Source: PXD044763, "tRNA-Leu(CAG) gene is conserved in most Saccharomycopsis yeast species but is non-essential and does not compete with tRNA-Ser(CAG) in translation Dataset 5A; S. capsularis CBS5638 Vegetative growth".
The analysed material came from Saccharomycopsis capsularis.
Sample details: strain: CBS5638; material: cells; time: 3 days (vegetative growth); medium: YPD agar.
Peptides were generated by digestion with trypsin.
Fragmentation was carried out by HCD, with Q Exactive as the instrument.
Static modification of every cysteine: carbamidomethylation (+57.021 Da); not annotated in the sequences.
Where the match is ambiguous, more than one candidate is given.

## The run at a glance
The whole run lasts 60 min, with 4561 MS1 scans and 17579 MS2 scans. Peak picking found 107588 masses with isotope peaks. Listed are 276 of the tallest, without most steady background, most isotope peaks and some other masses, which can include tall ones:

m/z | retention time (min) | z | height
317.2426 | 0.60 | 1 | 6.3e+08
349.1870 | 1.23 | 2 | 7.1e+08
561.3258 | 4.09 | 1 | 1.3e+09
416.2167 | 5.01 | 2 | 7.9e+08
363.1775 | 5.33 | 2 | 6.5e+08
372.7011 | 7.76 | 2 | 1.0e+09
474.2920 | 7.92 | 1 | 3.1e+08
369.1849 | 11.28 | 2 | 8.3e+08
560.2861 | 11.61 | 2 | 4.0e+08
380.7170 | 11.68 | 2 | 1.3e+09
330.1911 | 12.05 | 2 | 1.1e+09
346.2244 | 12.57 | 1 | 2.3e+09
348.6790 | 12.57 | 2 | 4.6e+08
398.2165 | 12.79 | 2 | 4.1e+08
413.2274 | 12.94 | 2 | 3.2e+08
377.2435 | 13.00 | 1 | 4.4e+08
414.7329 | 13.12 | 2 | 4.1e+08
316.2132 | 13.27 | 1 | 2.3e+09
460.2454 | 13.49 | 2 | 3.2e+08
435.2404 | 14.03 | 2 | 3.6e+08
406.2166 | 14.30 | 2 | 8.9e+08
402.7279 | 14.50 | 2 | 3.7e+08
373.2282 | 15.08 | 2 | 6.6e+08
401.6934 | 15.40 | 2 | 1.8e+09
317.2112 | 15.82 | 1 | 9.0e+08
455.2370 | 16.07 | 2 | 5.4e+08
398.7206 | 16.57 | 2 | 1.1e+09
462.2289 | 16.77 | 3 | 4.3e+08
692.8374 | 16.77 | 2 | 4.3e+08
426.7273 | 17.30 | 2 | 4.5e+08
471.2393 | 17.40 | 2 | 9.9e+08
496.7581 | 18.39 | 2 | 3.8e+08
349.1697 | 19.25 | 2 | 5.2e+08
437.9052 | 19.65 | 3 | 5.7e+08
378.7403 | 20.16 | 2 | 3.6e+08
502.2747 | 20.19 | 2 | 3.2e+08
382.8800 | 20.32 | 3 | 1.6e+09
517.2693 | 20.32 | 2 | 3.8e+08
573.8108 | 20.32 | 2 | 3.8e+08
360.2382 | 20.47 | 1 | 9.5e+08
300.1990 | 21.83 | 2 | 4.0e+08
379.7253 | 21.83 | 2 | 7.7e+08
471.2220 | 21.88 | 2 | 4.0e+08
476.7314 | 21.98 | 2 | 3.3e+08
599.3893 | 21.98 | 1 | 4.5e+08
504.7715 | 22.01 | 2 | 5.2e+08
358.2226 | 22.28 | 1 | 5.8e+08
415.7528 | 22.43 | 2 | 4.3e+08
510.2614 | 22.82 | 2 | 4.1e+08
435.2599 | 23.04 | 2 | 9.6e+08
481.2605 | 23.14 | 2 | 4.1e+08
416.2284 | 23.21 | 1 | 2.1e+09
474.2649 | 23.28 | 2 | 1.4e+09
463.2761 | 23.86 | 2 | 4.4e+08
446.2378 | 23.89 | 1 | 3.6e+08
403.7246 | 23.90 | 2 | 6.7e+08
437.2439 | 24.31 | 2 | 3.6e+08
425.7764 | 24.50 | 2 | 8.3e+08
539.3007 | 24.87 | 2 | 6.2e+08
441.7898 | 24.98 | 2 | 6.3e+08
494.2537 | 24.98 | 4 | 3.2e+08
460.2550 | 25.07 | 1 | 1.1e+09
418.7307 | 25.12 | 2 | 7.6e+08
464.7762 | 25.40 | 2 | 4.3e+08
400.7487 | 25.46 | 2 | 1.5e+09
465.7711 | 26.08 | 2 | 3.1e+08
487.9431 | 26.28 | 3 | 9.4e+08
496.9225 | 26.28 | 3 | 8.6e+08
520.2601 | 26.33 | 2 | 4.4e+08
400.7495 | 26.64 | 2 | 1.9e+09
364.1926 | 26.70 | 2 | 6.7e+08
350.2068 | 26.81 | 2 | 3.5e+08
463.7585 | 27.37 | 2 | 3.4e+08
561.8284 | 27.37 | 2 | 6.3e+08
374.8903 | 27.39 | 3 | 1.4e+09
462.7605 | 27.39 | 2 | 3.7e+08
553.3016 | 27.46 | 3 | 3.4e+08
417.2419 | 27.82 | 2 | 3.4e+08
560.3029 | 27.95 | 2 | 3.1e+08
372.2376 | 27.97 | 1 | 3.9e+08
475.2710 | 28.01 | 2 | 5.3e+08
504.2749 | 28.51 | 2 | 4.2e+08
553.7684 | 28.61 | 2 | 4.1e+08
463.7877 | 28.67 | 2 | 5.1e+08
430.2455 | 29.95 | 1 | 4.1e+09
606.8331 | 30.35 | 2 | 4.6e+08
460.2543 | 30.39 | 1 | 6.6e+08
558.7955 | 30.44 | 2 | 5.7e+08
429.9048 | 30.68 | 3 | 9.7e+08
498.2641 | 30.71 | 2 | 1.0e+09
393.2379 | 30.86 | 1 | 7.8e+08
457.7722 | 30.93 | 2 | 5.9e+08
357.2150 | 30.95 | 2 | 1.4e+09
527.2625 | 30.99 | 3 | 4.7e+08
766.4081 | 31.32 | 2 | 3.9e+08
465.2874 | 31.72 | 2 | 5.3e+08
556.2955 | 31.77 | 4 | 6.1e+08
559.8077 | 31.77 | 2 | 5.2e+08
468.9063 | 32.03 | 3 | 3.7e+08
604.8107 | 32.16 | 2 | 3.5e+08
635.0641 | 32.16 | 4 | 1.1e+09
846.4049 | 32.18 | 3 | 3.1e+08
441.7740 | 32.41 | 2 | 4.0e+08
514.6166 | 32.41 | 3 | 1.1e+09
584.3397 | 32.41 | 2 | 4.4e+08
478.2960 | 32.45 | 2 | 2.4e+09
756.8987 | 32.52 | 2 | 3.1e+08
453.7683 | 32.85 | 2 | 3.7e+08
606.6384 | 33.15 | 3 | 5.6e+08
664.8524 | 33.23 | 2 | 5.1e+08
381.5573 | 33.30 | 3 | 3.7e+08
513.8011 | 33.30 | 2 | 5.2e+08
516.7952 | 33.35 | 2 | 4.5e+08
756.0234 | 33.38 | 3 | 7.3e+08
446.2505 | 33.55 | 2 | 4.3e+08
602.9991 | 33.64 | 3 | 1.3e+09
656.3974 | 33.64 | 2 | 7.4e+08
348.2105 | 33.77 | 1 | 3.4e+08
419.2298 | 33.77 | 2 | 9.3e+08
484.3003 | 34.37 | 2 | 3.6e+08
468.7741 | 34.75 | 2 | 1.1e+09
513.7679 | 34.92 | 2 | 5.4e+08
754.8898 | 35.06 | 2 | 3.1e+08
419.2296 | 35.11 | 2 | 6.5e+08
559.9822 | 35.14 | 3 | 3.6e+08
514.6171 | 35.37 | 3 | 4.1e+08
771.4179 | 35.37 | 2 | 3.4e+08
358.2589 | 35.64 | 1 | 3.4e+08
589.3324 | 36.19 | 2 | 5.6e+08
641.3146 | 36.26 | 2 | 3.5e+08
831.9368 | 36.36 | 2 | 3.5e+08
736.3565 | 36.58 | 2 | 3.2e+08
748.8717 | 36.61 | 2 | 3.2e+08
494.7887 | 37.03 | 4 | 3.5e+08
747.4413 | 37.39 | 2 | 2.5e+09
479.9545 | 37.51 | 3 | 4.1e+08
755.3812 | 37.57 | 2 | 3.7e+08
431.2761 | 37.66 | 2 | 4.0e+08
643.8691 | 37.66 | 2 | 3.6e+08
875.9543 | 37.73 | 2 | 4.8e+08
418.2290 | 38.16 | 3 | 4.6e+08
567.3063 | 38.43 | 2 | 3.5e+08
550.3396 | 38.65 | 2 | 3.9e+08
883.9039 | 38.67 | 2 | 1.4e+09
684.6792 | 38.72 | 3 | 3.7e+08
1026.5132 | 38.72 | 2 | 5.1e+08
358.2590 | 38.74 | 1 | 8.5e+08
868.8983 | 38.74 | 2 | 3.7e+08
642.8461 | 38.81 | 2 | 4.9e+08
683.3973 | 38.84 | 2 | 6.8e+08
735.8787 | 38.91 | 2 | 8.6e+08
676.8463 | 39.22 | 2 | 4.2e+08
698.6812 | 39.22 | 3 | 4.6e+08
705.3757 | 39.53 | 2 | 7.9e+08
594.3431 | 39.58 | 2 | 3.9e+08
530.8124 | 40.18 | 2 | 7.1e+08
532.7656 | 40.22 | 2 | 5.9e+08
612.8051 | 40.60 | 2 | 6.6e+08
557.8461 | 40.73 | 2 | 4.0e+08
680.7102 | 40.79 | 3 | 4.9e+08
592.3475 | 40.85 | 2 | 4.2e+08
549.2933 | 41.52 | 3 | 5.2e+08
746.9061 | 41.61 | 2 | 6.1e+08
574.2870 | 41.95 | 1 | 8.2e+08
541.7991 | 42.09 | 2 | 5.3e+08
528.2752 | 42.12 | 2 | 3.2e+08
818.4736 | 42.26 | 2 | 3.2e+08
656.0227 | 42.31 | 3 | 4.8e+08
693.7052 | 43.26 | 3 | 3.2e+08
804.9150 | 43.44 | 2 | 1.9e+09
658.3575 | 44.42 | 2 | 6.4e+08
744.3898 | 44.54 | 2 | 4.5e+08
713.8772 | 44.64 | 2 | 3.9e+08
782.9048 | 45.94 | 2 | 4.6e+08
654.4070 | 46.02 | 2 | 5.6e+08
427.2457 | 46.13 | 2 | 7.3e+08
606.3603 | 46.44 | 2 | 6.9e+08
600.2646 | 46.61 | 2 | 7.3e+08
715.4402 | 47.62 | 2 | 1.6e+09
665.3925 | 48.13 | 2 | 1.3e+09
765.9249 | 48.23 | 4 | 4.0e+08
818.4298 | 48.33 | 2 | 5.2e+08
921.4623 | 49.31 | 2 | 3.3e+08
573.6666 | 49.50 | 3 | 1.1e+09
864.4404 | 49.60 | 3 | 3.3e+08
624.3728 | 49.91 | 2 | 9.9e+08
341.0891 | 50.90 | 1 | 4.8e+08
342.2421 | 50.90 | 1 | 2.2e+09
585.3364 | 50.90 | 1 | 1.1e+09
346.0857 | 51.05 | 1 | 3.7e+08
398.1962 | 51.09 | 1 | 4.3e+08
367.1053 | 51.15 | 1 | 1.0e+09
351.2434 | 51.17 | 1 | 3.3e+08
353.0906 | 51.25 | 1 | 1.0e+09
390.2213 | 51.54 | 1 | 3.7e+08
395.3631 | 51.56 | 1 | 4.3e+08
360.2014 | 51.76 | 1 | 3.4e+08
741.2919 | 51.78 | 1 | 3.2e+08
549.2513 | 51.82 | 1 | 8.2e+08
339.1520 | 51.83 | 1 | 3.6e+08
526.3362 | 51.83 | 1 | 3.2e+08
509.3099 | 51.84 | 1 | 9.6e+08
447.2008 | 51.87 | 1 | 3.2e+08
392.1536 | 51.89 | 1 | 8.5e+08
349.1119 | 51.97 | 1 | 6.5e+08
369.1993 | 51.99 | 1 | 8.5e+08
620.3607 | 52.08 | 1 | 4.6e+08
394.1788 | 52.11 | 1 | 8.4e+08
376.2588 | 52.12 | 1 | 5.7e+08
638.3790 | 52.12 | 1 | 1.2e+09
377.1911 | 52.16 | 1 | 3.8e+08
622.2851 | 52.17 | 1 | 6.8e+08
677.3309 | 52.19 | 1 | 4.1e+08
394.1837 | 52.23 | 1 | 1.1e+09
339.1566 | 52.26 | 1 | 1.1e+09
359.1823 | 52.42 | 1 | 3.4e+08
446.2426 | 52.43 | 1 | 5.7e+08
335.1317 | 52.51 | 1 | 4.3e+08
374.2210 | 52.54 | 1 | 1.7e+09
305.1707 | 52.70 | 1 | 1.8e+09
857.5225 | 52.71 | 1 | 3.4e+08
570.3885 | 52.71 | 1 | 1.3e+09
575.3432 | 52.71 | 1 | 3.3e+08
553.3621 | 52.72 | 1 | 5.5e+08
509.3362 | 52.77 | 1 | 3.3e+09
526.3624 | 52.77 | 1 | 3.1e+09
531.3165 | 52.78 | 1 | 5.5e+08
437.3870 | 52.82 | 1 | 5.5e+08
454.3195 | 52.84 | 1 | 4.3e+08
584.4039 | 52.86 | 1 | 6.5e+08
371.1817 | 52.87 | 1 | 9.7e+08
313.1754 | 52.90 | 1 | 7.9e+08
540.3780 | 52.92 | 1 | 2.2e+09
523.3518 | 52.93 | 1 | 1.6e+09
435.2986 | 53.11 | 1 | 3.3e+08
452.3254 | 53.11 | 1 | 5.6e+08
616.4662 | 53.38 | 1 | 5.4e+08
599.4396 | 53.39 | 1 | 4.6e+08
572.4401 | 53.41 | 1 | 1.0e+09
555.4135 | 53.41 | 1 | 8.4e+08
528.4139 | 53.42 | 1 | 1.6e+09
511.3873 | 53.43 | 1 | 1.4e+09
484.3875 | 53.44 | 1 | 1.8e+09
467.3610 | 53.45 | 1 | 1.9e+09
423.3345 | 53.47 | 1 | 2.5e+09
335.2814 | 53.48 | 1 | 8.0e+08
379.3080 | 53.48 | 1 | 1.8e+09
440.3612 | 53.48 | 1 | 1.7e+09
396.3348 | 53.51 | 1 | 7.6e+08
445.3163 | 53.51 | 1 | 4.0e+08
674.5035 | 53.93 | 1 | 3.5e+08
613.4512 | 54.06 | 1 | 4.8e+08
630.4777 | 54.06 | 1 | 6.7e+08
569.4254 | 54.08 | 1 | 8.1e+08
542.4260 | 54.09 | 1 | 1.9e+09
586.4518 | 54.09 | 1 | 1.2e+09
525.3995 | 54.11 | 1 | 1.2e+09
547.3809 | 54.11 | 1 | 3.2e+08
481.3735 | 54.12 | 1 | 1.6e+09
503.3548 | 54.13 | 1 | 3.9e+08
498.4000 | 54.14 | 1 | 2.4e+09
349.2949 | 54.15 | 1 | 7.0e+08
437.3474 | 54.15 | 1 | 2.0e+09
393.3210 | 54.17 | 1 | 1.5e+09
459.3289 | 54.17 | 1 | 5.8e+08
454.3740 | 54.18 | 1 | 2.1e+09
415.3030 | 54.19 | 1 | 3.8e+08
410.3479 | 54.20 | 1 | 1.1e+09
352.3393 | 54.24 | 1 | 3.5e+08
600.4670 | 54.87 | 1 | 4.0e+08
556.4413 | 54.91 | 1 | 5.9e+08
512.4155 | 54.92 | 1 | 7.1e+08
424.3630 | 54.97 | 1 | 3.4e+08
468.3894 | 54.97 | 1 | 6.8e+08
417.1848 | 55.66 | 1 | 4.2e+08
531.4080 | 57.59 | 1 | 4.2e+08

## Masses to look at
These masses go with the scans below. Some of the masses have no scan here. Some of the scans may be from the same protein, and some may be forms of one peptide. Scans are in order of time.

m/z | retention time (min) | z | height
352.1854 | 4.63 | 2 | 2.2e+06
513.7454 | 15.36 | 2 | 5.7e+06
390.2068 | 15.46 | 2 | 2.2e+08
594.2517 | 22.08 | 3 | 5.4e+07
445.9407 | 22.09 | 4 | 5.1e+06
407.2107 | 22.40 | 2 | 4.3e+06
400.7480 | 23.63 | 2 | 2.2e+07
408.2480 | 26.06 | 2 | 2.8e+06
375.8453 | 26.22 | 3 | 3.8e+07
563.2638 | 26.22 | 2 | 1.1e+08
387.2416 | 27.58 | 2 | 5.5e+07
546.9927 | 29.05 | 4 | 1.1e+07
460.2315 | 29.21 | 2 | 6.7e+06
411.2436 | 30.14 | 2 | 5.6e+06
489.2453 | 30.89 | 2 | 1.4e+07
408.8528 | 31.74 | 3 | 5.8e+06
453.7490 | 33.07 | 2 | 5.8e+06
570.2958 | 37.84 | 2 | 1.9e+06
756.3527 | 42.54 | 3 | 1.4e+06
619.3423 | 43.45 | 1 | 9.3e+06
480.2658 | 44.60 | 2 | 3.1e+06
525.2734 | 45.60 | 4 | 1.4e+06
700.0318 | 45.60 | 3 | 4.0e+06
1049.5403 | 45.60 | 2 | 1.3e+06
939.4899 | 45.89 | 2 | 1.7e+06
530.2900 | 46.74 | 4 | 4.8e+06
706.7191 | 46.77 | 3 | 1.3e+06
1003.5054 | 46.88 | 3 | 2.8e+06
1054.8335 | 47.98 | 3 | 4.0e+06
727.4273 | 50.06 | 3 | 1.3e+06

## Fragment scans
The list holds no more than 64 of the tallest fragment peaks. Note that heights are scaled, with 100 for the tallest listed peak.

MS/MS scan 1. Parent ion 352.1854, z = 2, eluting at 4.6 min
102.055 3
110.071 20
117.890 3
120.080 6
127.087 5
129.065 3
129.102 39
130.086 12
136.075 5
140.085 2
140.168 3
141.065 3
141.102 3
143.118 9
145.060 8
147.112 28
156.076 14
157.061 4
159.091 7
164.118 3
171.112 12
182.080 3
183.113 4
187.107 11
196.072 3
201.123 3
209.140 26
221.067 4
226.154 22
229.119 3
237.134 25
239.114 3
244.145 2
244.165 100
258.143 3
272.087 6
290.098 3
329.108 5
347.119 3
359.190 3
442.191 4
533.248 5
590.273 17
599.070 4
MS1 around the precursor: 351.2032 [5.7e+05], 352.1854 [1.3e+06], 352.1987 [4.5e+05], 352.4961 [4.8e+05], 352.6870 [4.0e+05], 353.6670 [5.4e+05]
Suggested sequence: LGSSDPK
Chance of being right: 99%
Source protein: UDP-N-acetylglucosamine diphosphorylase (DASC09_051120, A0AAV5QT81, Saccharomycopsis crataegensis)
Assigned peaks:
244.165	y2+
129.102	y1-H2O+
147.112	y1+
226.154	y2-H2O+
590.273	y6+
171.112	b2+
130.086	y1-NH3+
143.118	a2+
145.060	internal-GS
272.087	internal-SSD-H2O
533.248	y5+
442.191	b5-H2O+
290.098	internal-SSD
347.119	internal-GSSD
258.143	b3+
359.190	y3+

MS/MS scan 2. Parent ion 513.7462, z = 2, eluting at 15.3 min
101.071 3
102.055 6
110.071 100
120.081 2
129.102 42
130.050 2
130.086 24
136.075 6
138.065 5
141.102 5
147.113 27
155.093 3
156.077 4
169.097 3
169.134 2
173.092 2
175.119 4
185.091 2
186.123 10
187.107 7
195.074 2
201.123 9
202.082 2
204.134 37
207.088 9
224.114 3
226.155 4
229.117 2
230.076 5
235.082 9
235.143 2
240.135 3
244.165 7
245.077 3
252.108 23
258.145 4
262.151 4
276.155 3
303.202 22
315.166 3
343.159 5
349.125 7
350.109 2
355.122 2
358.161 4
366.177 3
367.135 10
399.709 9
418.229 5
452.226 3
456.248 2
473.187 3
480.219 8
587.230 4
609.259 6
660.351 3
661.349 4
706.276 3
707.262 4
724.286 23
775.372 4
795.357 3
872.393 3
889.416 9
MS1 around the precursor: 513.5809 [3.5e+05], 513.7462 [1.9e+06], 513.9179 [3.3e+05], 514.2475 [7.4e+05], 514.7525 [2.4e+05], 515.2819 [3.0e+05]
Suggested sequence: HNDLEDVGK
Chance of being right: 99%
Source protein: Alanine--tRNA ligase (ALA1, A0AAV5QUI2, Saccharomycopsis crataegensis)
Assigned peaks:
110.071	imm H
129.102	y1-H2O+
204.134	y2+
147.113	y1+
130.086	y1-NH3+
724.286	b6+
252.108	b2+
303.202	y3+
186.123	y2-H2O+
367.135	b3+
889.416	y8+
235.082	b2-NH3+
201.123	internal-DL-CO
480.219	b4+
187.107	y2-NH3+
349.125	b3-H2O+
102.055	imm E
609.259	b5+
343.159	internal-NDL
418.229	y4+
230.076	internal-ND
358.161	internal-DLE
707.262	b6-NH3+
473.187	internal-DLED
452.226	a4+
660.351	y6+
706.276	b6-H2O+
245.077	internal-ED
872.393	y8-NH3+
224.114	a2+
202.082	internal-ND-CO
350.109	b3-NH3+
229.117	internal-DL

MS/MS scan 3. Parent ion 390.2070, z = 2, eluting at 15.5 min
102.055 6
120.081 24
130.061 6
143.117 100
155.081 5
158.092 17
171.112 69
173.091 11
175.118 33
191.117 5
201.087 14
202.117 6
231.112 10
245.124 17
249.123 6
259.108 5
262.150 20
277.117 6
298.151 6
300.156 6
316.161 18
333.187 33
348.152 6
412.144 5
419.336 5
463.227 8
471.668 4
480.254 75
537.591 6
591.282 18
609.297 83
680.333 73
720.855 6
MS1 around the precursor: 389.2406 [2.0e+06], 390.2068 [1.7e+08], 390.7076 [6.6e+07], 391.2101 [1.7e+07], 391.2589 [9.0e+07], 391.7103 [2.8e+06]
Suggested sequence: VAEFASR
Chance of being right: 99%
Source protein: Plasma membrane ATPase (DASC09_048750, A0AAV5QTI6, Saccharomycopsis crataegensis)
Assigned peaks:
143.117	a2+
609.297	y5+
480.254	y4+
680.333	y6+
171.112	b2+
175.118	y1+
333.187	y3+
120.081	imm F
262.150	y2+
591.282	y5-H2O+
316.161	y3-NH3+
245.124	y2-NH3+
158.092	y1-NH3+
201.087	internal-AE
173.091	internal-AE-CO
463.227	y4-NH3+
102.055	imm E
277.117	internal-EF
249.123	internal-EF-CO
300.156	b3+
348.152	internal-AEF
259.108	internal-EF-H2O

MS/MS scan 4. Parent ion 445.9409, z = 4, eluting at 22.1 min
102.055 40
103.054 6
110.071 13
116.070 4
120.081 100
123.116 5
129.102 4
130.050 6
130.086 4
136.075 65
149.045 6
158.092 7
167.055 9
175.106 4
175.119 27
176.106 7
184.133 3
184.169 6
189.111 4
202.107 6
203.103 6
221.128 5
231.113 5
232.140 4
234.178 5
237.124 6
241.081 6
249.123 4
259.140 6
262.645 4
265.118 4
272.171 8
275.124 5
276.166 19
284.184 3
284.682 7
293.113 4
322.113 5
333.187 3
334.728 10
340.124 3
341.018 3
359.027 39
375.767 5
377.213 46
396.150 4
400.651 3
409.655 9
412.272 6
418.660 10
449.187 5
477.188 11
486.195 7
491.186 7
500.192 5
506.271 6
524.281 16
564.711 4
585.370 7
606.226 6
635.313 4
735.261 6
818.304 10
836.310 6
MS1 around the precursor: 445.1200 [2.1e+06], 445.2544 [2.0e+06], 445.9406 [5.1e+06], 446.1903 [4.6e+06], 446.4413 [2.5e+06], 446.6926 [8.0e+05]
Suggested sequence: SDHHEETYEEFTTR
Chance of being right: 99%
Source protein: Cytochrome c oxidase subunit 6, mitochondrial (DASC09_018970, A0AAV5QIE4, Saccharomycopsis crataegensis)
Assigned peaks:
120.081	imm F
136.075	imm Y
377.213	y3+
102.055	imm E
175.119	y1+
276.166	y2+
524.281	y4+
110.071	imm H
477.188	b4+
818.304	b7-H2O+
418.660	b7++
409.655	b7-H2O++
491.186	b8-H2O++
158.092	y1-NH3+
606.226	b5+
836.310	b7+
735.261	b6+
506.271	y4-H2O+
203.103	internal-TT
237.124	internal-TY-CO
259.140	y2-NH3+
231.113	internal-FT-H2O
500.192	b8++
221.128	internal-FT-CO
275.124	internal-HH
449.187	a4+
322.113	b3-H2O+
249.123	internal-FT
396.150	internal-HEE
265.118	internal-TY
262.645	y4++
293.113	internal-YE
189.111	y3++
175.106	internal-TT-CO
635.313	y5-H2O+
564.711	b9++
340.124	b3+

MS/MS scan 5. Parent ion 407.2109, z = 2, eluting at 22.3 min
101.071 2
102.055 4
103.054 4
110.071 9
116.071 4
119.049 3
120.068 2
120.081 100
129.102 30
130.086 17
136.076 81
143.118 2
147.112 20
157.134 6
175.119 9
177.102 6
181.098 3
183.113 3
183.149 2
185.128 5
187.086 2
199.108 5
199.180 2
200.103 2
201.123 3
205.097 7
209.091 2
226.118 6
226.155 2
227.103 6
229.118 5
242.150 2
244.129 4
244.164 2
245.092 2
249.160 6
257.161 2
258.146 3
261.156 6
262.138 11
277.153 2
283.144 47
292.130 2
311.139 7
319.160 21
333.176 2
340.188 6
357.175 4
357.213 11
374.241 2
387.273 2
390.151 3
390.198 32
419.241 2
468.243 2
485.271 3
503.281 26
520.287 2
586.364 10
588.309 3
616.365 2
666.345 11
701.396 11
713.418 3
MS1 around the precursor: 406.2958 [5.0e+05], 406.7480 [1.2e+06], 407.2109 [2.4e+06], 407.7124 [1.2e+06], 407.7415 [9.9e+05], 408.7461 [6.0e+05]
Suggested sequence: FYIAGDK
Chance of being right: 99%
Source protein: H/ACA ribonucleoprotein complex subunit (DASC09_012650, A0AAV5QG85, Saccharomycopsis crataegensis)
Assigned peaks:
120.081	imm F
136.076	imm Y
283.144	a2+
390.198	y4+
129.102	y1-H2O+
503.281	y5+
319.160	y3+
147.112	y1+
130.086	y1-NH3+
666.345	y6+
262.138	y2+
311.139	b2+
249.160	internal-YI-CO
157.134	internal-IA-CO
185.128	internal-IA
244.129	y2-H2O+
357.175	internal-IAGD
485.271	y5-H2O+
187.086	y4-NH3++
242.150	internal-IAG
277.153	internal-YI

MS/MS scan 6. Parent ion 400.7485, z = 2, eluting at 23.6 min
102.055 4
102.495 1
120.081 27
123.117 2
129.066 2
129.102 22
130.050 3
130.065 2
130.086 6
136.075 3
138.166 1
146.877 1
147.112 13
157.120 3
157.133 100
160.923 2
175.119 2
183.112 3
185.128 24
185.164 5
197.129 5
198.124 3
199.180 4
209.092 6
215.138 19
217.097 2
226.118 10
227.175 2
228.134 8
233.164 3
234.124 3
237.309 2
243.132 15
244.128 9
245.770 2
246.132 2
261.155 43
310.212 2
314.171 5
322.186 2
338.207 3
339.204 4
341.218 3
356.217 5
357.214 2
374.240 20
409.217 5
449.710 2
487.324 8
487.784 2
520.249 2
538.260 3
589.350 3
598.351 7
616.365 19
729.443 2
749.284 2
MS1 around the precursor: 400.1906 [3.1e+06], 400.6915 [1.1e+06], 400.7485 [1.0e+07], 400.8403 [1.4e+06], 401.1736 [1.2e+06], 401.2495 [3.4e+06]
Suggested sequence: ALELINK
Chance of being right: 95%
Source protein: Acetyl-CoA hydrolase (DASC09_011680, A0AAV5QG76, Saccharomycopsis crataegensis)
Assigned peaks:
157.133	a2+
261.155	y2+
185.128	b2+
129.102	y1-H2O+
374.240	y3+
616.365	y5+
215.138	internal-LE-CO
243.132	internal-LE
147.112	y1+
244.128	y2-NH3+
487.324	y4+
228.134	internal-IN
598.351	y5-H2O+
130.086	y1-NH3+
356.217	internal-LEL
314.171	b3+
199.180	internal-LI-CO
102.055	imm E
341.218	internal-LIN
338.207	internal-LEL-H2O
729.443	y6+
227.175	internal-LI
357.214	y3-NH3+

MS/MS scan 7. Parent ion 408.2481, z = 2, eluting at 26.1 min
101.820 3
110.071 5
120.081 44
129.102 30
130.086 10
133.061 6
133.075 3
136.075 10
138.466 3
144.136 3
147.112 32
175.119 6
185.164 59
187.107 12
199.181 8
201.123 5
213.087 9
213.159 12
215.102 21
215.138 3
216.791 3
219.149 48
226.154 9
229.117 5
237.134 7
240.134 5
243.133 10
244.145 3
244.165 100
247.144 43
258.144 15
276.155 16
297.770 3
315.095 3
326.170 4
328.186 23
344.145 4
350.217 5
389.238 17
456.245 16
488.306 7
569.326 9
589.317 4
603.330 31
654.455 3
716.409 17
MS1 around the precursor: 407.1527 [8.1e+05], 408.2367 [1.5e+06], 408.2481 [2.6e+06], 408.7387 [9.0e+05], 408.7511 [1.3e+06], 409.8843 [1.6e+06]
Suggested sequence: IVDVLEK
Chance of being right: 95%
Source protein: Vps41 protein (DASC09_051140, A0AAV5QSQ1, Saccharomycopsis crataegensis)
Assigned peaks:
185.164	a2+
147.112	y1+
603.330	y5+
129.102	y1-H2O+
328.186	b3+
389.238	y3+
276.155	y2+
258.144	y2-H2O+
213.159	b2+
130.086	y1-NH3+
488.306	y4+

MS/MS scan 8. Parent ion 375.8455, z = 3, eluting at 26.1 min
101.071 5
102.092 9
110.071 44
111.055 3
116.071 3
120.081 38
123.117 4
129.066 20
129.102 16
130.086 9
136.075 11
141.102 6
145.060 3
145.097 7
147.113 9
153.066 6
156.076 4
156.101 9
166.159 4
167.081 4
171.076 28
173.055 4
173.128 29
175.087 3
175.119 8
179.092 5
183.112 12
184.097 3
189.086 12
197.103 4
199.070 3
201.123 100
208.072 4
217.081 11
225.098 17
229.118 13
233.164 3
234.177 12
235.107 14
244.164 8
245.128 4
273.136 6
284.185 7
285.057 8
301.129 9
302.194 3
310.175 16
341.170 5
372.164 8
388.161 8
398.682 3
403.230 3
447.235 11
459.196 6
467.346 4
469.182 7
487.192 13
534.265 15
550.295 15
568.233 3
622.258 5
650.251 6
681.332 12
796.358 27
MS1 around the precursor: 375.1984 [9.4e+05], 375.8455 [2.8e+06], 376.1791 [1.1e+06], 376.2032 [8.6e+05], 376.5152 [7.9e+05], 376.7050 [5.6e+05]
Suggested sequence: TEVDFSHYK
Chance of being right: 98%
Source protein: ATP synthase subunit d, mitochondrial (DASC09_022570, A0AAV5QJF3, Saccharomycopsis crataegensis)
Assigned peaks:
110.071	imm H
120.081	imm F
796.358	y6+
129.102	y1-H2O+
310.175	y2+
534.265	y4+
487.192	internal-DFSH
681.332	y5+
447.235	y3+
136.075	imm Y
147.113	y1+
130.086	y1-NH3+
372.164	internal-FSH
388.161	internal-SHY
341.170	y5++
398.682	y6++

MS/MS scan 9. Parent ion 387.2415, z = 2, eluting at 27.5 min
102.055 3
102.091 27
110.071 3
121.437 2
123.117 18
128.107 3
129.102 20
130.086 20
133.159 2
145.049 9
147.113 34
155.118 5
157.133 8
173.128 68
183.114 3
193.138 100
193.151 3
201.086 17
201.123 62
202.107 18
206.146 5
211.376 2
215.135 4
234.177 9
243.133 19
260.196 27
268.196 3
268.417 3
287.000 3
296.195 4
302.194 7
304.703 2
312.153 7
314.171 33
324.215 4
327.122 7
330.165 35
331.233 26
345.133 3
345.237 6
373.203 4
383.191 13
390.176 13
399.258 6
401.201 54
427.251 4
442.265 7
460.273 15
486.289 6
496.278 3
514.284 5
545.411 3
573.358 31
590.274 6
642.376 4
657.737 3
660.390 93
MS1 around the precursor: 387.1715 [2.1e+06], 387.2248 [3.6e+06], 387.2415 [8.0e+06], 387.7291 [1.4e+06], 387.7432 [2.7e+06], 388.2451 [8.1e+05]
Suggested sequence: ISLEAIK
Chance of being right: 99%
Source protein: RNA helicase (DASC09_000610, A0AAV5QD93, Saccharomycopsis crataegensis)
Assigned peaks:
660.390	y6+
173.128	a2+
201.123	b2+
401.201	internal-SLEA
330.165	internal-SLE
147.113	y1+
314.171	internal-LEA
573.358	y5+
260.196	y2+
331.233	y3+
129.102	y1-H2O+
130.086	y1-NH3+
243.133	internal-LE
201.086	internal-EA
460.273	y4+
442.265	y4-H2O+
312.153	internal-SLE-H2O
486.289	a5+
514.284	b5+
427.251	internal-LEAI
296.195	b3-H2O+
642.376	y6-H2O+
496.278	b5-H2O+
183.114	b2-H2O+
102.055	imm E

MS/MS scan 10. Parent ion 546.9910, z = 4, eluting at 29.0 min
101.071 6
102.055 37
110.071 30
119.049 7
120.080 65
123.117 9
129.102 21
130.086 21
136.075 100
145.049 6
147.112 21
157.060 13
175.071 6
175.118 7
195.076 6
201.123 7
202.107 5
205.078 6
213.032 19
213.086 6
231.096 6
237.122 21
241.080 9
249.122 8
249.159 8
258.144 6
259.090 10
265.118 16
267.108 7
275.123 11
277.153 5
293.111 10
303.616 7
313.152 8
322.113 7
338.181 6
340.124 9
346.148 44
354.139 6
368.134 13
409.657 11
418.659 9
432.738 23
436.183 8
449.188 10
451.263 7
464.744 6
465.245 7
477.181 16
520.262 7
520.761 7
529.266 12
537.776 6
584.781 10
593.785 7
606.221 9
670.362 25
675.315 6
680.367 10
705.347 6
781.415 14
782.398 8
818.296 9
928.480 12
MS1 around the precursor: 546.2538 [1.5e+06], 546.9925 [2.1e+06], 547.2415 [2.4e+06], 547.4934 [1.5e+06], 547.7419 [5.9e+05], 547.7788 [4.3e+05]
Against scan 4, the neutral mass is about 404.20 Da heavier. Recurring here: scan 4's b3+, b4+, b5+ and b7++. Shifted by that mass, divided by the ion's charge: scan 4's y2+ to 680.367 (y5+ here), y3+ to 781.415 (y6+ here), y4+ to 928.480 (y7+ here), y4++ to 464.744 (y7++ here).
Suggested sequence: SDHHEETYEEFTTRFEK
Chance of being right: 99%
Source protein: Cytochrome c oxidase subunit 6, mitochondrial (DASC09_018970, A0AAV5QIE4, Saccharomycopsis crataegensis)
Assigned peaks:
136.075	imm Y
120.080	imm F
102.055	imm E
110.071	imm H
129.102	y1-H2O+
130.086	y1-NH3+
237.122	internal-TY-CO
147.112	y1+
477.181	b4+
265.118	internal-TY
781.415	y6+
368.134	b6++
928.480	y7+
529.266	y8++
275.123	internal-HH
409.657	b7-H2O++
259.090	internal-EE
680.367	y5+
584.781	y9-H2O++
293.111	internal-YE
449.188	a4+
340.124	b3+
818.296	b7-H2O+
418.659	b7++
241.080	internal-EE-H2O
606.221	b5+
249.122	internal-FT
303.616	b5++
520.761	y8-H2O++ iso1
267.108	internal-HE
593.785	y9++
322.113	b3-H2O+
520.262	y8-H2O++
231.096	internal-ET
675.315	y10++
213.086	internal-ET-H2O
175.071	a2+
258.144	y2-H2O+
464.744	y7++

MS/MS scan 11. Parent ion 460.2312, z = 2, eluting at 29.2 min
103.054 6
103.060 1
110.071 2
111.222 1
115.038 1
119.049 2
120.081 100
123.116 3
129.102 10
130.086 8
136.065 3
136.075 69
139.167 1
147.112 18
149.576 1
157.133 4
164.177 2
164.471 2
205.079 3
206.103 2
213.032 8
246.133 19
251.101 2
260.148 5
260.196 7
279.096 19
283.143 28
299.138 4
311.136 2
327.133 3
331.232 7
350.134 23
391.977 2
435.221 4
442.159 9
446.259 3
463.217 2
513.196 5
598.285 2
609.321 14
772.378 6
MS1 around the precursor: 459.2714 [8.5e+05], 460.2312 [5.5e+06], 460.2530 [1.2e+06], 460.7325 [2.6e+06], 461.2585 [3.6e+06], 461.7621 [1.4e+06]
Suggested sequence: FYYDAIK
Chance of being right: 99%
Source protein: Mannosyl-oligosaccharide glucosidase (DASC09_063490, A0AAV5QVM8, Saccharomycopsis crataegensis)
Assigned peaks:
120.081	imm F
136.075	imm Y
283.143	a2+
350.134	internal-YDA
279.096	internal-YD
147.112	y1+
609.321	y5+
129.102	y1-H2O+
442.159	internal-YYD
130.086	y1-NH3+
331.232	y3+
260.196	y2+
772.378	y6+
513.196	internal-YYDA
299.138	internal-YY-CO
446.259	y4+
327.133	internal-YY
311.136	b2+
463.217	internal-YDAI
251.101	internal-YD-CO

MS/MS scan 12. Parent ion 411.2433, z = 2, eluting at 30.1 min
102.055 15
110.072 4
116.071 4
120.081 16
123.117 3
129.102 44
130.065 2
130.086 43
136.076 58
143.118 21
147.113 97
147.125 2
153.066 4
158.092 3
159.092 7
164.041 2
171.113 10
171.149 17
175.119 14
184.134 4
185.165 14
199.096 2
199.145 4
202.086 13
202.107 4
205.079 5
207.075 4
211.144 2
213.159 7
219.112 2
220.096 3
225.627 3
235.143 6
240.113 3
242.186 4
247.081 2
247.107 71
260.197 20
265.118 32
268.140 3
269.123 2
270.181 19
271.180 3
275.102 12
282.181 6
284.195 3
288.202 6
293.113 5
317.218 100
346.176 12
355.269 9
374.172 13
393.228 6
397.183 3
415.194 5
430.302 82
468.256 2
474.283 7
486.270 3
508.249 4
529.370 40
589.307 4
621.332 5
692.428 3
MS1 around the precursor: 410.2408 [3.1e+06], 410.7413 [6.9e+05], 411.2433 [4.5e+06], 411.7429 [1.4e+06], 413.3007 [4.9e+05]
Suggested sequence: EYVLGLK
Chance of being right: 99%
Source protein: Ggc1 protein (DASC09_060510, A0AAV5QUW7, Saccharomycopsis crataegensis)
Assigned peaks:
317.218	y3+
147.113	y1+
430.302	y4+
136.076	imm Y
129.102	y1-H2O+
130.086	y1-NH3+
529.370	y5+
265.118	a2+
143.118	internal-LG-CO
260.197	y2+
270.181	internal-VLG
102.055	a1+
185.165	internal-VL-CO
374.172	b3-H2O+
275.102	b2-H2O+
171.113	internal-LG
213.159	internal-VL
293.113	b2+
242.186	y2-H2O+
692.428	y6+
284.195	internal-LGL

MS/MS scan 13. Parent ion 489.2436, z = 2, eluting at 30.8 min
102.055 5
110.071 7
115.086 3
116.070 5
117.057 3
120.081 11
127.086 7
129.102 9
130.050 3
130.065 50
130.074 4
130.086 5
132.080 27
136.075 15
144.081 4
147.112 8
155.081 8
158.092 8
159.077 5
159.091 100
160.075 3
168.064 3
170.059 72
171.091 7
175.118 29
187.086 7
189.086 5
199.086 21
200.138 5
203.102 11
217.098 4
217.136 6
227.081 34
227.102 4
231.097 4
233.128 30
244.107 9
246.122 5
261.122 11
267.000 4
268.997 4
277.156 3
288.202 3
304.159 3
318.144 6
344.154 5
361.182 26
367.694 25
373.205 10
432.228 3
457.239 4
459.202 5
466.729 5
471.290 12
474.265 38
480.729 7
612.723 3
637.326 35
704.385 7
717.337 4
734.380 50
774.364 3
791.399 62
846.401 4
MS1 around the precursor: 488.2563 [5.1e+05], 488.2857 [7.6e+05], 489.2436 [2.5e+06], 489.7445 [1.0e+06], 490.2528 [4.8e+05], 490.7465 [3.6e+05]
Suggested sequence: WGPYLGER
Chance of being right: 99%
Source protein: Mannosyl-oligosaccharide glucosidase (DASC09_063490, A0AAV5QVM8, Saccharomycopsis crataegensis)
Assigned peaks:
159.091	imm W
791.399	y7+
734.380	y6+
474.265	y4+
637.326	y5+
233.128	internal-PY-CO
175.118	y1+
361.182	y3+
367.694	y6++
136.075	imm Y
261.122	internal-PY
244.107	b2+
155.081	internal-GP
158.092	y1-NH3+
127.086	internal-GP-CO
480.729	precursor-NH3++
318.144	internal-GPY
344.154	y3-NH3+
102.055	imm E
457.239	y4-NH3+
277.156	internal-YL
304.159	y2+

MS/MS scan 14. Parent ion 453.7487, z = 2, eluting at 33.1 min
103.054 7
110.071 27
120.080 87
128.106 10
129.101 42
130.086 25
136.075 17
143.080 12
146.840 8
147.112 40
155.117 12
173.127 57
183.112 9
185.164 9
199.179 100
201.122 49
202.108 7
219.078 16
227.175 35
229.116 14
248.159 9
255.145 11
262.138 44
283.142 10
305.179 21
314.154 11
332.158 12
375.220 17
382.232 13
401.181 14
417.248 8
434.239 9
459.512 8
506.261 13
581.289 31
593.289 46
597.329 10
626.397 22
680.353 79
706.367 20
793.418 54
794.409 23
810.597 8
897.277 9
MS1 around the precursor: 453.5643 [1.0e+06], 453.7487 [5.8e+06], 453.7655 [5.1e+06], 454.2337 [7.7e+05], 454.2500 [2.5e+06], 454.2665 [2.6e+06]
Suggested sequence: LSISMLDK
Chance of being right: 99%
Source protein: Alanine--tRNA ligase (ALA1, A0AAV5QUI2, Saccharomycopsis crataegensis)
Assigned peaks:
173.127	a2+
201.122	b2+
593.289	y5+
262.138	y2+
129.101	y1-H2O+
147.112	y1+
130.086	y1-NH3+
706.367	y6+
375.220	y3+
506.261	y4+
183.112	b2-H2O+

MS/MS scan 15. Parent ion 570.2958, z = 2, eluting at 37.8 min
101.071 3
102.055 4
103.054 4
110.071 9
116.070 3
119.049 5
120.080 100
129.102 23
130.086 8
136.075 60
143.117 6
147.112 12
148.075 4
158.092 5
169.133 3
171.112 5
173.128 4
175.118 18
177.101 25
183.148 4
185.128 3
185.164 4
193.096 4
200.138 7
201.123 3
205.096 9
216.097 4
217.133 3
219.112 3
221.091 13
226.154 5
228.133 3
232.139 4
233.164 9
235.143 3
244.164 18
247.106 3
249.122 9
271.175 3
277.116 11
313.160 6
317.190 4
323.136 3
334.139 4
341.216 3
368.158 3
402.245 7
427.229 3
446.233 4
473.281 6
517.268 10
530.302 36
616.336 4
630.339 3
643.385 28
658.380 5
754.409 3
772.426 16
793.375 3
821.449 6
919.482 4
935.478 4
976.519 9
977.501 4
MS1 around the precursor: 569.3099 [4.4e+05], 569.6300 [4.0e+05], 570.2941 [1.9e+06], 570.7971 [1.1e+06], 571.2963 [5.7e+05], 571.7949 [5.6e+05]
Suggested sequence: YGFELGAGIGR
Chance of being right: 99%
Source protein: Alpha N-terminal protein methyltransferase 1 (DASC09_027990, A0AAV5QM05, Saccharomycopsis crataegensis)
Assigned peaks:
120.080	imm F
136.075	imm Y
530.302	y6+
643.385	y7+
177.101	internal-GF-CO
175.118	y1+
772.426	y8+
221.091	b2+
277.116	internal-FE
205.096	internal-GF
249.122	internal-FE-CO
976.519	y10+
402.245	y4+
143.117	internal-LG-CO
473.281	y5+
171.112	internal-LG
158.092	y1-NH3+
102.055	imm E
193.096	a2+
232.139	y2+
334.139	internal-GFE
368.158	b3+
228.133	internal-GIG

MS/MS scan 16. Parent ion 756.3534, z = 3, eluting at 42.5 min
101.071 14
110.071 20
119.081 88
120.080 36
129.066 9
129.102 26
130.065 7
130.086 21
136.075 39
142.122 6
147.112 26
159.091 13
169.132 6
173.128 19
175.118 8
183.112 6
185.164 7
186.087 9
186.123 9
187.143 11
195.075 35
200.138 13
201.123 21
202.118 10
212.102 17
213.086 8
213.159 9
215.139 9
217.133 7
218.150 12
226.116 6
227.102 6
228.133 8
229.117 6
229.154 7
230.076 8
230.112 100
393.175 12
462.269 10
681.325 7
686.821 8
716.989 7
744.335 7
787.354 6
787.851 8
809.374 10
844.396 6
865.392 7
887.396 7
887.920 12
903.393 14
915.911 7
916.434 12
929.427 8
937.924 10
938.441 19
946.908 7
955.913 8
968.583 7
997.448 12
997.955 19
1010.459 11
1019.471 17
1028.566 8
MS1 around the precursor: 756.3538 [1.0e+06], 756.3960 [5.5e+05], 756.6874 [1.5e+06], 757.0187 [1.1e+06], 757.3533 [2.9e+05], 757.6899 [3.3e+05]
Suggested sequence: TVEEDHPIPEDIHEAYENK selected as M+2
Chance of being right: 30%
Source protein: Plasma membrane ATPase (DASC09_048750, A0AAV5QTI6, Saccharomycopsis crataegensis), if the peptide is right
Assigned peaks:
136.075	imm Y
147.112	y1+
129.102	y1-H2O+
201.123	b2+
130.086	y1-NH3+
110.071	imm H
938.441	b16++
173.128	a2+
929.427	b16-H2O++
183.112	b2-H2O+

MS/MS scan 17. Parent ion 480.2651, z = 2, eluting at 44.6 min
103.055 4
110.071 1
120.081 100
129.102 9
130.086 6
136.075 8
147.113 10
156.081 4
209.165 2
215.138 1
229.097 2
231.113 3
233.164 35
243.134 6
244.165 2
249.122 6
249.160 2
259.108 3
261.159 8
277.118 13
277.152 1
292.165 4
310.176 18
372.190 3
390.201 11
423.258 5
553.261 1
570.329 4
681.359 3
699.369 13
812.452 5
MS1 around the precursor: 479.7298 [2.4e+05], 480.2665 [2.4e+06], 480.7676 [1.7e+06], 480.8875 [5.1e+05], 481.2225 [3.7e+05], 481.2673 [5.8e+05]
Suggested sequence: FLEFLYK
Chance of being right: 99%
Source protein: Homeodomain family transcription factor (DASC09_055360, A0AAV5QUX8, Saccharomycopsis crataegensis)
Assigned peaks:
120.081	imm F
233.164	a2+
310.176	y2+
699.369	y5+
277.118	internal-EF
390.201	b3+
147.113	y1+
129.102	y1-H2O+
136.075	imm Y
261.159	b2+
130.086	y1-NH3+
243.134	internal-LE
249.122	internal-EF-CO
423.258	y3+
812.452	y6+
570.329	y4+
292.165	y2-H2O+
681.359	y5-H2O+
372.190	b3-H2O+
259.108	internal-EF-H2O
215.138	internal-LE-CO
277.152	y4-NH3++
553.261	internal-EFLY

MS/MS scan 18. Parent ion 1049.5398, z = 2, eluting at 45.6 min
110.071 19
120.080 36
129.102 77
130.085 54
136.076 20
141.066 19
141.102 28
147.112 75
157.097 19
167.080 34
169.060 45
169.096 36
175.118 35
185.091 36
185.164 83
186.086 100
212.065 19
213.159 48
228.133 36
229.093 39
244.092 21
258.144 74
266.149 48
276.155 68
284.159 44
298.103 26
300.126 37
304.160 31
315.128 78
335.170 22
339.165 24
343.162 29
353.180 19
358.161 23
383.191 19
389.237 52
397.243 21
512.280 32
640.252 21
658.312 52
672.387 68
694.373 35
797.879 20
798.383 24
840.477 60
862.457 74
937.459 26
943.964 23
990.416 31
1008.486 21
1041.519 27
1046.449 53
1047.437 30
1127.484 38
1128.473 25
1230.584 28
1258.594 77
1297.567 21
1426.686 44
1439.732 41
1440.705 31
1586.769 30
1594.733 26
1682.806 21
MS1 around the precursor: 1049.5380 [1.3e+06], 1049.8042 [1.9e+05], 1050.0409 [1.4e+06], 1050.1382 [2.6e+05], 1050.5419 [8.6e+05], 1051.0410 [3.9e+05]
Suggested sequence: VLNNAFSYDLVPAPSVIEK, carrying a sodium ion in place of a proton (+21.982 Da) at an undetermined site
Chance of being right: 90%
Source protein: Cytochrome c oxidase subunit 6, mitochondrial (DASC09_018970, A0AAV5QIE4, Saccharomycopsis crataegensis)
Assigned peaks:
185.164	a2+
1258.594	b11+
129.102	y1-H2O+
147.112	y1+
258.144	y2-H2O+
672.387	y6+
276.155	y2+
840.477	y8+
130.085	y1-NH3+
1046.449	b9+
389.237	y3+
266.149	internal-PAP
213.159	b2+
284.159	internal-PSV
1426.686	b13+
1439.732	y13+
300.126	internal-NNA
120.080	imm F
512.280	b5+
397.243	internal-PSVI
136.076	imm Y
353.180	internal-PAPS

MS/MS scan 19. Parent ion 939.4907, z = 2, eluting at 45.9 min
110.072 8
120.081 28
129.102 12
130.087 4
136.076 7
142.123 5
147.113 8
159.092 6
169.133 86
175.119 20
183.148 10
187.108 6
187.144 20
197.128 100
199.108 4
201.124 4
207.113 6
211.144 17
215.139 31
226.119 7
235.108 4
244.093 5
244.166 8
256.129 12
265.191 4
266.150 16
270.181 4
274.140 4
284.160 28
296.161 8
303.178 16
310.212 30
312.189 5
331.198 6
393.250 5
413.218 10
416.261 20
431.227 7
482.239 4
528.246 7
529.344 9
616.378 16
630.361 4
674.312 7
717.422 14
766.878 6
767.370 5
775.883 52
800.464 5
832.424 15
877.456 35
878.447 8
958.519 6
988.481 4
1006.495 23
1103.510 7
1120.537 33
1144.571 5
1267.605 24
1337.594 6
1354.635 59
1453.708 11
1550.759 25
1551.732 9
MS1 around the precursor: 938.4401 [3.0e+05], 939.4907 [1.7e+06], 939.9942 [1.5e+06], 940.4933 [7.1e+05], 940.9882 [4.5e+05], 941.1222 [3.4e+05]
Suggested sequence: ITLPVSFNECTSLLQR
Chance of being right: 99%
Source protein: Oxysterol-binding protein related protein (DASC09_052910, A0AAV5QTU9, Saccharomycopsis crataegensis)
Assigned peaks:
197.128	b2-H2O+
1354.635	y11+
775.883	y13++
877.456	y7+
1120.537	y9+
215.139	b2+
310.212	b3-H2O+
284.160	internal-PVS
120.081	imm F
1550.759	y13+
1267.605	y10+
1006.495	y8+
416.261	y3+
175.119	y1+
187.144	a2+
211.144	internal-LP
616.378	y5+
303.178	y2+
266.150	internal-PVS-H2O
832.424	y14++
717.422	y6+
1453.708	y12+
183.148	internal-LP-CO
529.344	y4+
431.227	internal-PVSF
1103.510	y9-NH3+
674.312	internal-PVSFNE
187.108	internal-VS
766.878	y13-H2O++
207.113	internal-SF-CO
244.093	internal-NE
312.189	internal-TLP
767.370	y13-NH3++
201.124	internal-SL
235.108	internal-SF
988.481	y8-H2O+

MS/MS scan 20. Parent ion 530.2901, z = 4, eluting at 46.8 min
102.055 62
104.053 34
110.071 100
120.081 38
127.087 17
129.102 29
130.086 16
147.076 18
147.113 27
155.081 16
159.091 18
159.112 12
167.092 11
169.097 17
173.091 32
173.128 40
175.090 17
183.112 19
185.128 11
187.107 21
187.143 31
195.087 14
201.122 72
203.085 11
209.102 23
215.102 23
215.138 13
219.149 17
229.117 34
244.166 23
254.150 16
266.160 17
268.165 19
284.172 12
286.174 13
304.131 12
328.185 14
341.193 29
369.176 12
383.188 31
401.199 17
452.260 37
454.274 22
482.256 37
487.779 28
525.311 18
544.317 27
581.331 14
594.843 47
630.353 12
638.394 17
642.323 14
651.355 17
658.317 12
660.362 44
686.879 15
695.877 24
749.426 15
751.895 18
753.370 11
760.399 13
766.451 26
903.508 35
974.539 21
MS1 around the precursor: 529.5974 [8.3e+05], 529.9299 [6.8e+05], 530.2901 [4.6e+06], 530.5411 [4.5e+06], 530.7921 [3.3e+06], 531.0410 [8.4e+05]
Suggested sequence: VDIATVEAMTLAHQLALGHK
Chance of being right: 99%
Source protein: 27S pre-rRNA (Guanosine2922-2'-O)-methyltransferase (DASC09_059680, A0AAV5QV00, Saccharomycopsis crataegensis)
Assigned peaks:
110.071	imm H
201.122	internal-TV
102.055	imm E
594.843	y11++
660.362	y12++
173.128	internal-TV-CO
482.256	b5-H2O+
452.260	y8++
903.508	y8+
229.117	internal-DI
104.053	imm M
173.091	internal-AT
187.143	internal-TL-CO
129.102	y1-H2O+
341.193	y3+
487.779	y9++
147.113	y1+
544.317	y10++
766.451	y7+
695.877	y13++
209.102	internal-AH
215.102	b2+
454.274	y4+
974.539	y9+
187.107	a2+
183.112	internal-TV-H2O
268.165	internal-IAT-H2O
751.895	y14-NH3++
525.311	y5+
638.394	y6+
651.355	y12-H2O++
266.160	y2-H2O+
175.090	internal-AM-CO
401.199	internal-DIAT
130.086	y1-NH3+
155.081	internal-AT-H2O
749.426	y7-NH3+
686.879	y13-H2O++
195.087	internal-GH
581.331	b6-H2O+
328.185	b3+
760.399	y14++
215.138	internal-TL
286.174	internal-IAT
304.131	internal-AMT
284.172	y2+
167.092	internal-GH-CO
185.128	internal-IA
203.085	internal-AM

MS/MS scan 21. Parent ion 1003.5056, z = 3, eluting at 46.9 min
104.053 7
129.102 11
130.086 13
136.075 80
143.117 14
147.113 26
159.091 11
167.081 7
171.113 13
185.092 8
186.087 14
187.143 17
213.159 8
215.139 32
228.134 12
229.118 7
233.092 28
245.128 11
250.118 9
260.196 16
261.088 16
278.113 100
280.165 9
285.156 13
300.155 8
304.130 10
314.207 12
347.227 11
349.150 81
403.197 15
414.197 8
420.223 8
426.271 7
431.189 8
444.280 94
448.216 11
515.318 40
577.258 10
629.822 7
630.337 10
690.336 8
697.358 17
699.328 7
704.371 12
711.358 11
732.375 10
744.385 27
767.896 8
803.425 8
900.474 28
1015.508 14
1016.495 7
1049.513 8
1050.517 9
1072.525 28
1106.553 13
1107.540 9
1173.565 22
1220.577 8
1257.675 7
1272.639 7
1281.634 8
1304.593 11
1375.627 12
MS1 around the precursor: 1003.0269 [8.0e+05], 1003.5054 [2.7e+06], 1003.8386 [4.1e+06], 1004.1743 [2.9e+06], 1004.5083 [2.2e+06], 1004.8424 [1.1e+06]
Suggested sequence: YNAVEILQNRGYLVAMTGDGVNDAPSLK
Chance of being right: 99%
Source protein: Plasma membrane ATPase (DASC09_048750, A0AAV5QTI6, Saccharomycopsis crataegensis)
Assigned peaks:
278.113	b2+
444.280	y4+
349.150	b3+
136.075	imm Y
515.318	y5+
1072.525	y11+
900.474	y9+
233.092	internal-MT
744.385	y7+
147.113	y1+
1173.565	y12+
260.196	y2+
261.088	b2-NH3+
403.197	internal-VAMT
143.117	internal-AV-CO
1015.508	y10+
186.087	internal-NA
285.156	internal-NAV
171.113	internal-AV
130.086	y1-NH3+
1375.627	y14+
1304.593	y13+
448.216	b4+
347.227	y3+
711.358	b12++
129.102	y1-H2O+
577.258	b5+
304.130	internal-AMT
630.337	y6+
250.118	a2+
185.092	internal-PS
414.197	internal-NAVE
690.336	b6+
213.159	internal-LV
420.223	a4+
767.896	b13++
300.155	internal-AVE
803.425	b7+
431.189	b4-NH3+
104.053	imm M
167.081	internal-PS-H2O
426.271	y4-H2O+
1272.639	y24-NH3++
229.118	internal-VE
629.822	b11++

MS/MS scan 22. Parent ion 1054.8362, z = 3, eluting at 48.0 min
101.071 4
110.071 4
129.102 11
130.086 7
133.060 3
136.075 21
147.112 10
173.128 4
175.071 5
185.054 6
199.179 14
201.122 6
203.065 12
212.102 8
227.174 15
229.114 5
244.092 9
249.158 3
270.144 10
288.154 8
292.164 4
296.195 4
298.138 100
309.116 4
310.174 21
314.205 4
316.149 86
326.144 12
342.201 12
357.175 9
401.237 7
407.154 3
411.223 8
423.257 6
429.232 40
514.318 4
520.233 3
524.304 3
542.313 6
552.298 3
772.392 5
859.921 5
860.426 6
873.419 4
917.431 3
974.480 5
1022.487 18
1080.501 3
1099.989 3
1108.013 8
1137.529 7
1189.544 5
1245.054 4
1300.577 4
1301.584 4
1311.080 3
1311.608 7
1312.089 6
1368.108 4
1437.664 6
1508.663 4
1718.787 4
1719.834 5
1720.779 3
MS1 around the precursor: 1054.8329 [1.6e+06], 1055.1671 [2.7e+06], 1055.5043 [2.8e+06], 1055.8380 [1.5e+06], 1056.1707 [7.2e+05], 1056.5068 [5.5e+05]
Suggested sequence: DSIILDQYGNPNNPLAHYYTTGYEIYQ
Chance of being right: 90%
Source protein: Cystathionine beta-synthase (DASC09_020820, A0AAV5QJG8, Saccharomycopsis crataegensis)
Assigned peaks:
298.138	b3-H2O+
316.149	b3+
429.232	b4+
136.075	imm Y
1022.487	y17++
227.174	internal-II
199.179	internal-II-CO
326.144	internal-NPN
342.201	internal-ILD
203.065	b2+
357.175	internal-LDQ
244.092	internal-DQ
1108.013	y19++
212.102	internal-NP
411.223	b4-H2O+
288.154	a3+
401.237	a4+
1137.529	y9+
542.313	b5+
860.426	y14++ iso1
201.122	internal-SI
185.054	b2-H2O+
1189.544	y20++
859.921	y14++
175.071	a2+
101.071	imm Q
110.071	imm H
1245.054	y21-NH3++
1301.584	y10+ iso1
173.128	internal-SI-CO
296.195	internal-SII-H2O
1718.787	y14+
1300.577	y10+
314.205	internal-SII
514.318	a5+
1508.663	y12+
524.304	b5-H2O+
407.154	internal-DQY
1311.080	y22++

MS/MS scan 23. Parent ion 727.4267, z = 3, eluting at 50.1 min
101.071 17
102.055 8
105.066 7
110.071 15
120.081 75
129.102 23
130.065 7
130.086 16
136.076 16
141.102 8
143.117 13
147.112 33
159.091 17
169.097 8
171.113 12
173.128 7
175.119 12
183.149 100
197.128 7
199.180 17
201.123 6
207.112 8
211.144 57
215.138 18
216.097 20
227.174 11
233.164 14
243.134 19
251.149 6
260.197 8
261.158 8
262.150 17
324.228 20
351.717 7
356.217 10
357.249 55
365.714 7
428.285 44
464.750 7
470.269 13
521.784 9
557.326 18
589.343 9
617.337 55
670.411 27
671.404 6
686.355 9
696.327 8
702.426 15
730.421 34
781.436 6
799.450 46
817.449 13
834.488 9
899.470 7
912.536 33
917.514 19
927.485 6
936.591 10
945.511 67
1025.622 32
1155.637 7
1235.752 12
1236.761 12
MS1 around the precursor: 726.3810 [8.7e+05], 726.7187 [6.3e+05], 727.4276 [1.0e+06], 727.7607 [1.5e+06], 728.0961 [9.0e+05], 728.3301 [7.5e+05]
Suggested sequence: AREIFISQPILLELEAPIK
Chance of being right: 99%
Source protein: Serine/threonine-protein phosphatase (DASC09_003850, A0AAV5QF20, Saccharomycopsis crataegensis)
Assigned peaks:
183.149	internal-PI-CO
120.081	imm F
945.511	b8+
211.144	internal-PI
357.249	y3+
617.337	b5+
799.450	y7+
428.285	y4+
730.421	b6+
147.112	y1+
912.536	y8+
1025.622	y9+
670.411	y6+
129.102	y1-H2O+
324.228	internal-PIL
216.097	internal-SQ
243.134	internal-EI
917.514	a8+
215.138	internal-EI-CO
557.326	y5+
101.071	imm Q
199.180	internal-IL-CO
130.086	y1-NH3+
702.426	a6+
233.164	internal-IF-CO
817.449	b7+
470.269	b4+
1236.761	y11+ iso1
1235.752	y11+
227.174	internal-IL
356.217	internal-LLE
521.784	b9++
589.343	a5+
169.097	internal-AP
260.197	y2+
102.055	imm E
261.158	internal-IF
141.102	internal-AP-CO
365.714	b6++
173.128	internal-IS-CO
1155.637	b10+
464.750	b8-NH3++
201.123	internal-IS
781.436	y7-H2O+

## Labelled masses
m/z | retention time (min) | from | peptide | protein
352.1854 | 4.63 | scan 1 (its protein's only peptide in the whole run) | LGSSDPK | UDP-N-acetylglucosamine diphosphorylase (A0AAV5QT81) (rests on one peptide)
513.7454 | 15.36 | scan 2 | HNDLEDVGK | ALA1
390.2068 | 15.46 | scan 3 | VAEFASR | Plasma membrane ATPase (A0AAV5QTI6)
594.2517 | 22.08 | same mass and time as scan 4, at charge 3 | SDHHEETYEEFTTR | Cytochrome c oxidase subunit 6, mitochondrial (A0AAV5QIE4)
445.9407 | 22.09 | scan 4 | SDHHEETYEEFTTR | Cytochrome c oxidase subunit 6, mitochondrial (A0AAV5QIE4)
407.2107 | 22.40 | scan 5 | FYIAGDK | H/ACA ribonucleoprotein complex subunit (A0AAV5QG85)
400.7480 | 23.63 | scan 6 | ALELINK | Acetyl-CoA hydrolase (A0AAV5QG76)
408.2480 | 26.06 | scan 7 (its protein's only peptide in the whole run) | IVDVLEK | Vps41 protein (A0AAV5QSQ1) (rests on one peptide)
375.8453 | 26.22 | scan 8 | TEVDFSHYK | ATP synthase subunit d, mitochondrial (A0AAV5QJF3)
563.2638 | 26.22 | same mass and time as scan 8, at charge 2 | TEVDFSHYK | ATP synthase subunit d, mitochondrial (A0AAV5QJF3)
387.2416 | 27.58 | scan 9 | ISLEAIK | RNA helicase (A0AAV5QD93)
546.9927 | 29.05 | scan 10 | SDHHEETYEEFTTRFEK | Cytochrome c oxidase subunit 6, mitochondrial (A0AAV5QIE4)
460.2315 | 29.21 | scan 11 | FYYDAIK | Mannosyl-oligosaccharide glucosidase (A0AAV5QVM8)
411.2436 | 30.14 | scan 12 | EYVLGLK | Ggc1 protein (A0AAV5QUW7)
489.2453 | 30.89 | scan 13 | WGPYLGER | Mannosyl-oligosaccharide glucosidase (A0AAV5QVM8)
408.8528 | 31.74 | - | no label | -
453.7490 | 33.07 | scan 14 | LSISMLDK | ALA1
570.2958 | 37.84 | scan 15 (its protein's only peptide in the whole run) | YGFELGAGIGR | Alpha N-terminal protein methyltransferase 1 (A0AAV5QM05) (rests on one peptide)
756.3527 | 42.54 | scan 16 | TVEEDHPIPEDIHEAYENK selected as M+2 (only a guess) | Plasma membrane ATPase (A0AAV5QTI6), if the peptide is right
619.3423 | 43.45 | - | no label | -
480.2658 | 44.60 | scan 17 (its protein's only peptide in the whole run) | FLEFLYK | Homeodomain family transcription factor (A0AAV5QUX8) (rests on one peptide)
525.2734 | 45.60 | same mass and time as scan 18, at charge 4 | VLNNAFSYDLVPAPSVIEK + a sodium ion in place of a proton (+21.982 Da) (site open) | Cytochrome c oxidase subunit 6, mitochondrial (A0AAV5QIE4)
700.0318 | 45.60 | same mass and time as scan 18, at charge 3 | VLNNAFSYDLVPAPSVIEK with a sodium ion in place of a proton (+21.982 Da); the site is not settled | Cytochrome c oxidase subunit 6, mitochondrial (A0AAV5QIE4)
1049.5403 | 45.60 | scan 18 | VLNNAFSYDLVPAPSVIEK + a sodium ion in place of a proton (+21.982 Da) (site open) | Cytochrome c oxidase subunit 6, mitochondrial (A0AAV5QIE4)
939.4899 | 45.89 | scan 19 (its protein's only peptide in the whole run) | ITLPVSFNECTSLLQR | Oxysterol-binding protein related protein (A0AAV5QTU9) (rests on one peptide)
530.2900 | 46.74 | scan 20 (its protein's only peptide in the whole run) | VDIATVEAMTLAHQLALGHK | 27S pre-rRNA (Guanosine2922-2'-O)-methyltransferase (A0AAV5QV00) (rests on one peptide)
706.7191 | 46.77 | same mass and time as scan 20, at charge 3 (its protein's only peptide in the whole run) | VDIATVEAMTLAHQLALGHK | 27S pre-rRNA (Guanosine2922-2'-O)-methyltransferase (A0AAV5QV00) (rests on one peptide)
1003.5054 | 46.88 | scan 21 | YNAVEILQNRGYLVAMTGDGVNDAPSLK | Plasma membrane ATPase (A0AAV5QTI6)
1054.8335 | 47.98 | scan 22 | DSIILDQYGNPNNPLAHYYTTGYEIYQ | Cystathionine beta-synthase (A0AAV5QJG8)
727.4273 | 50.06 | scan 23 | AREIFISQPILLELEAPIK | Serine/threonine-protein phosphatase (A0AAV5QF20)

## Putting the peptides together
- Scans 2 and 14: 2 peptides of Alanine--tRNA ligase (ALA1, A0AAV5QUI2, Saccharomycopsis crataegensis). These scans cover residues 148-156 and 860-867 of its 1017 residues.
- Scans 3 and 21: 2 peptides of Plasma membrane ATPase (DASC09_048750, A0AAV5QTI6, Saccharomycopsis crataegensis). These scans cover residues 484-490 and 598-625 of its 900 residues. Scan 16 may belong here too.
- Scans 4, 10 and 18: 3 peptides of Cytochrome c oxidase subunit 6, mitochondrial (DASC09_018970, A0AAV5QIE4, Saccharomycopsis crataegensis). These scans cover residues 35-51 and 65-83 of its 141 residues.
- Scans 11 and 13: 2 peptides of Mannosyl-oligosaccharide glucosidase (DASC09_063490, A0AAV5QVM8, Saccharomycopsis crataegensis). These scans cover residues 26-33 and 646-652 of its 1054 residues.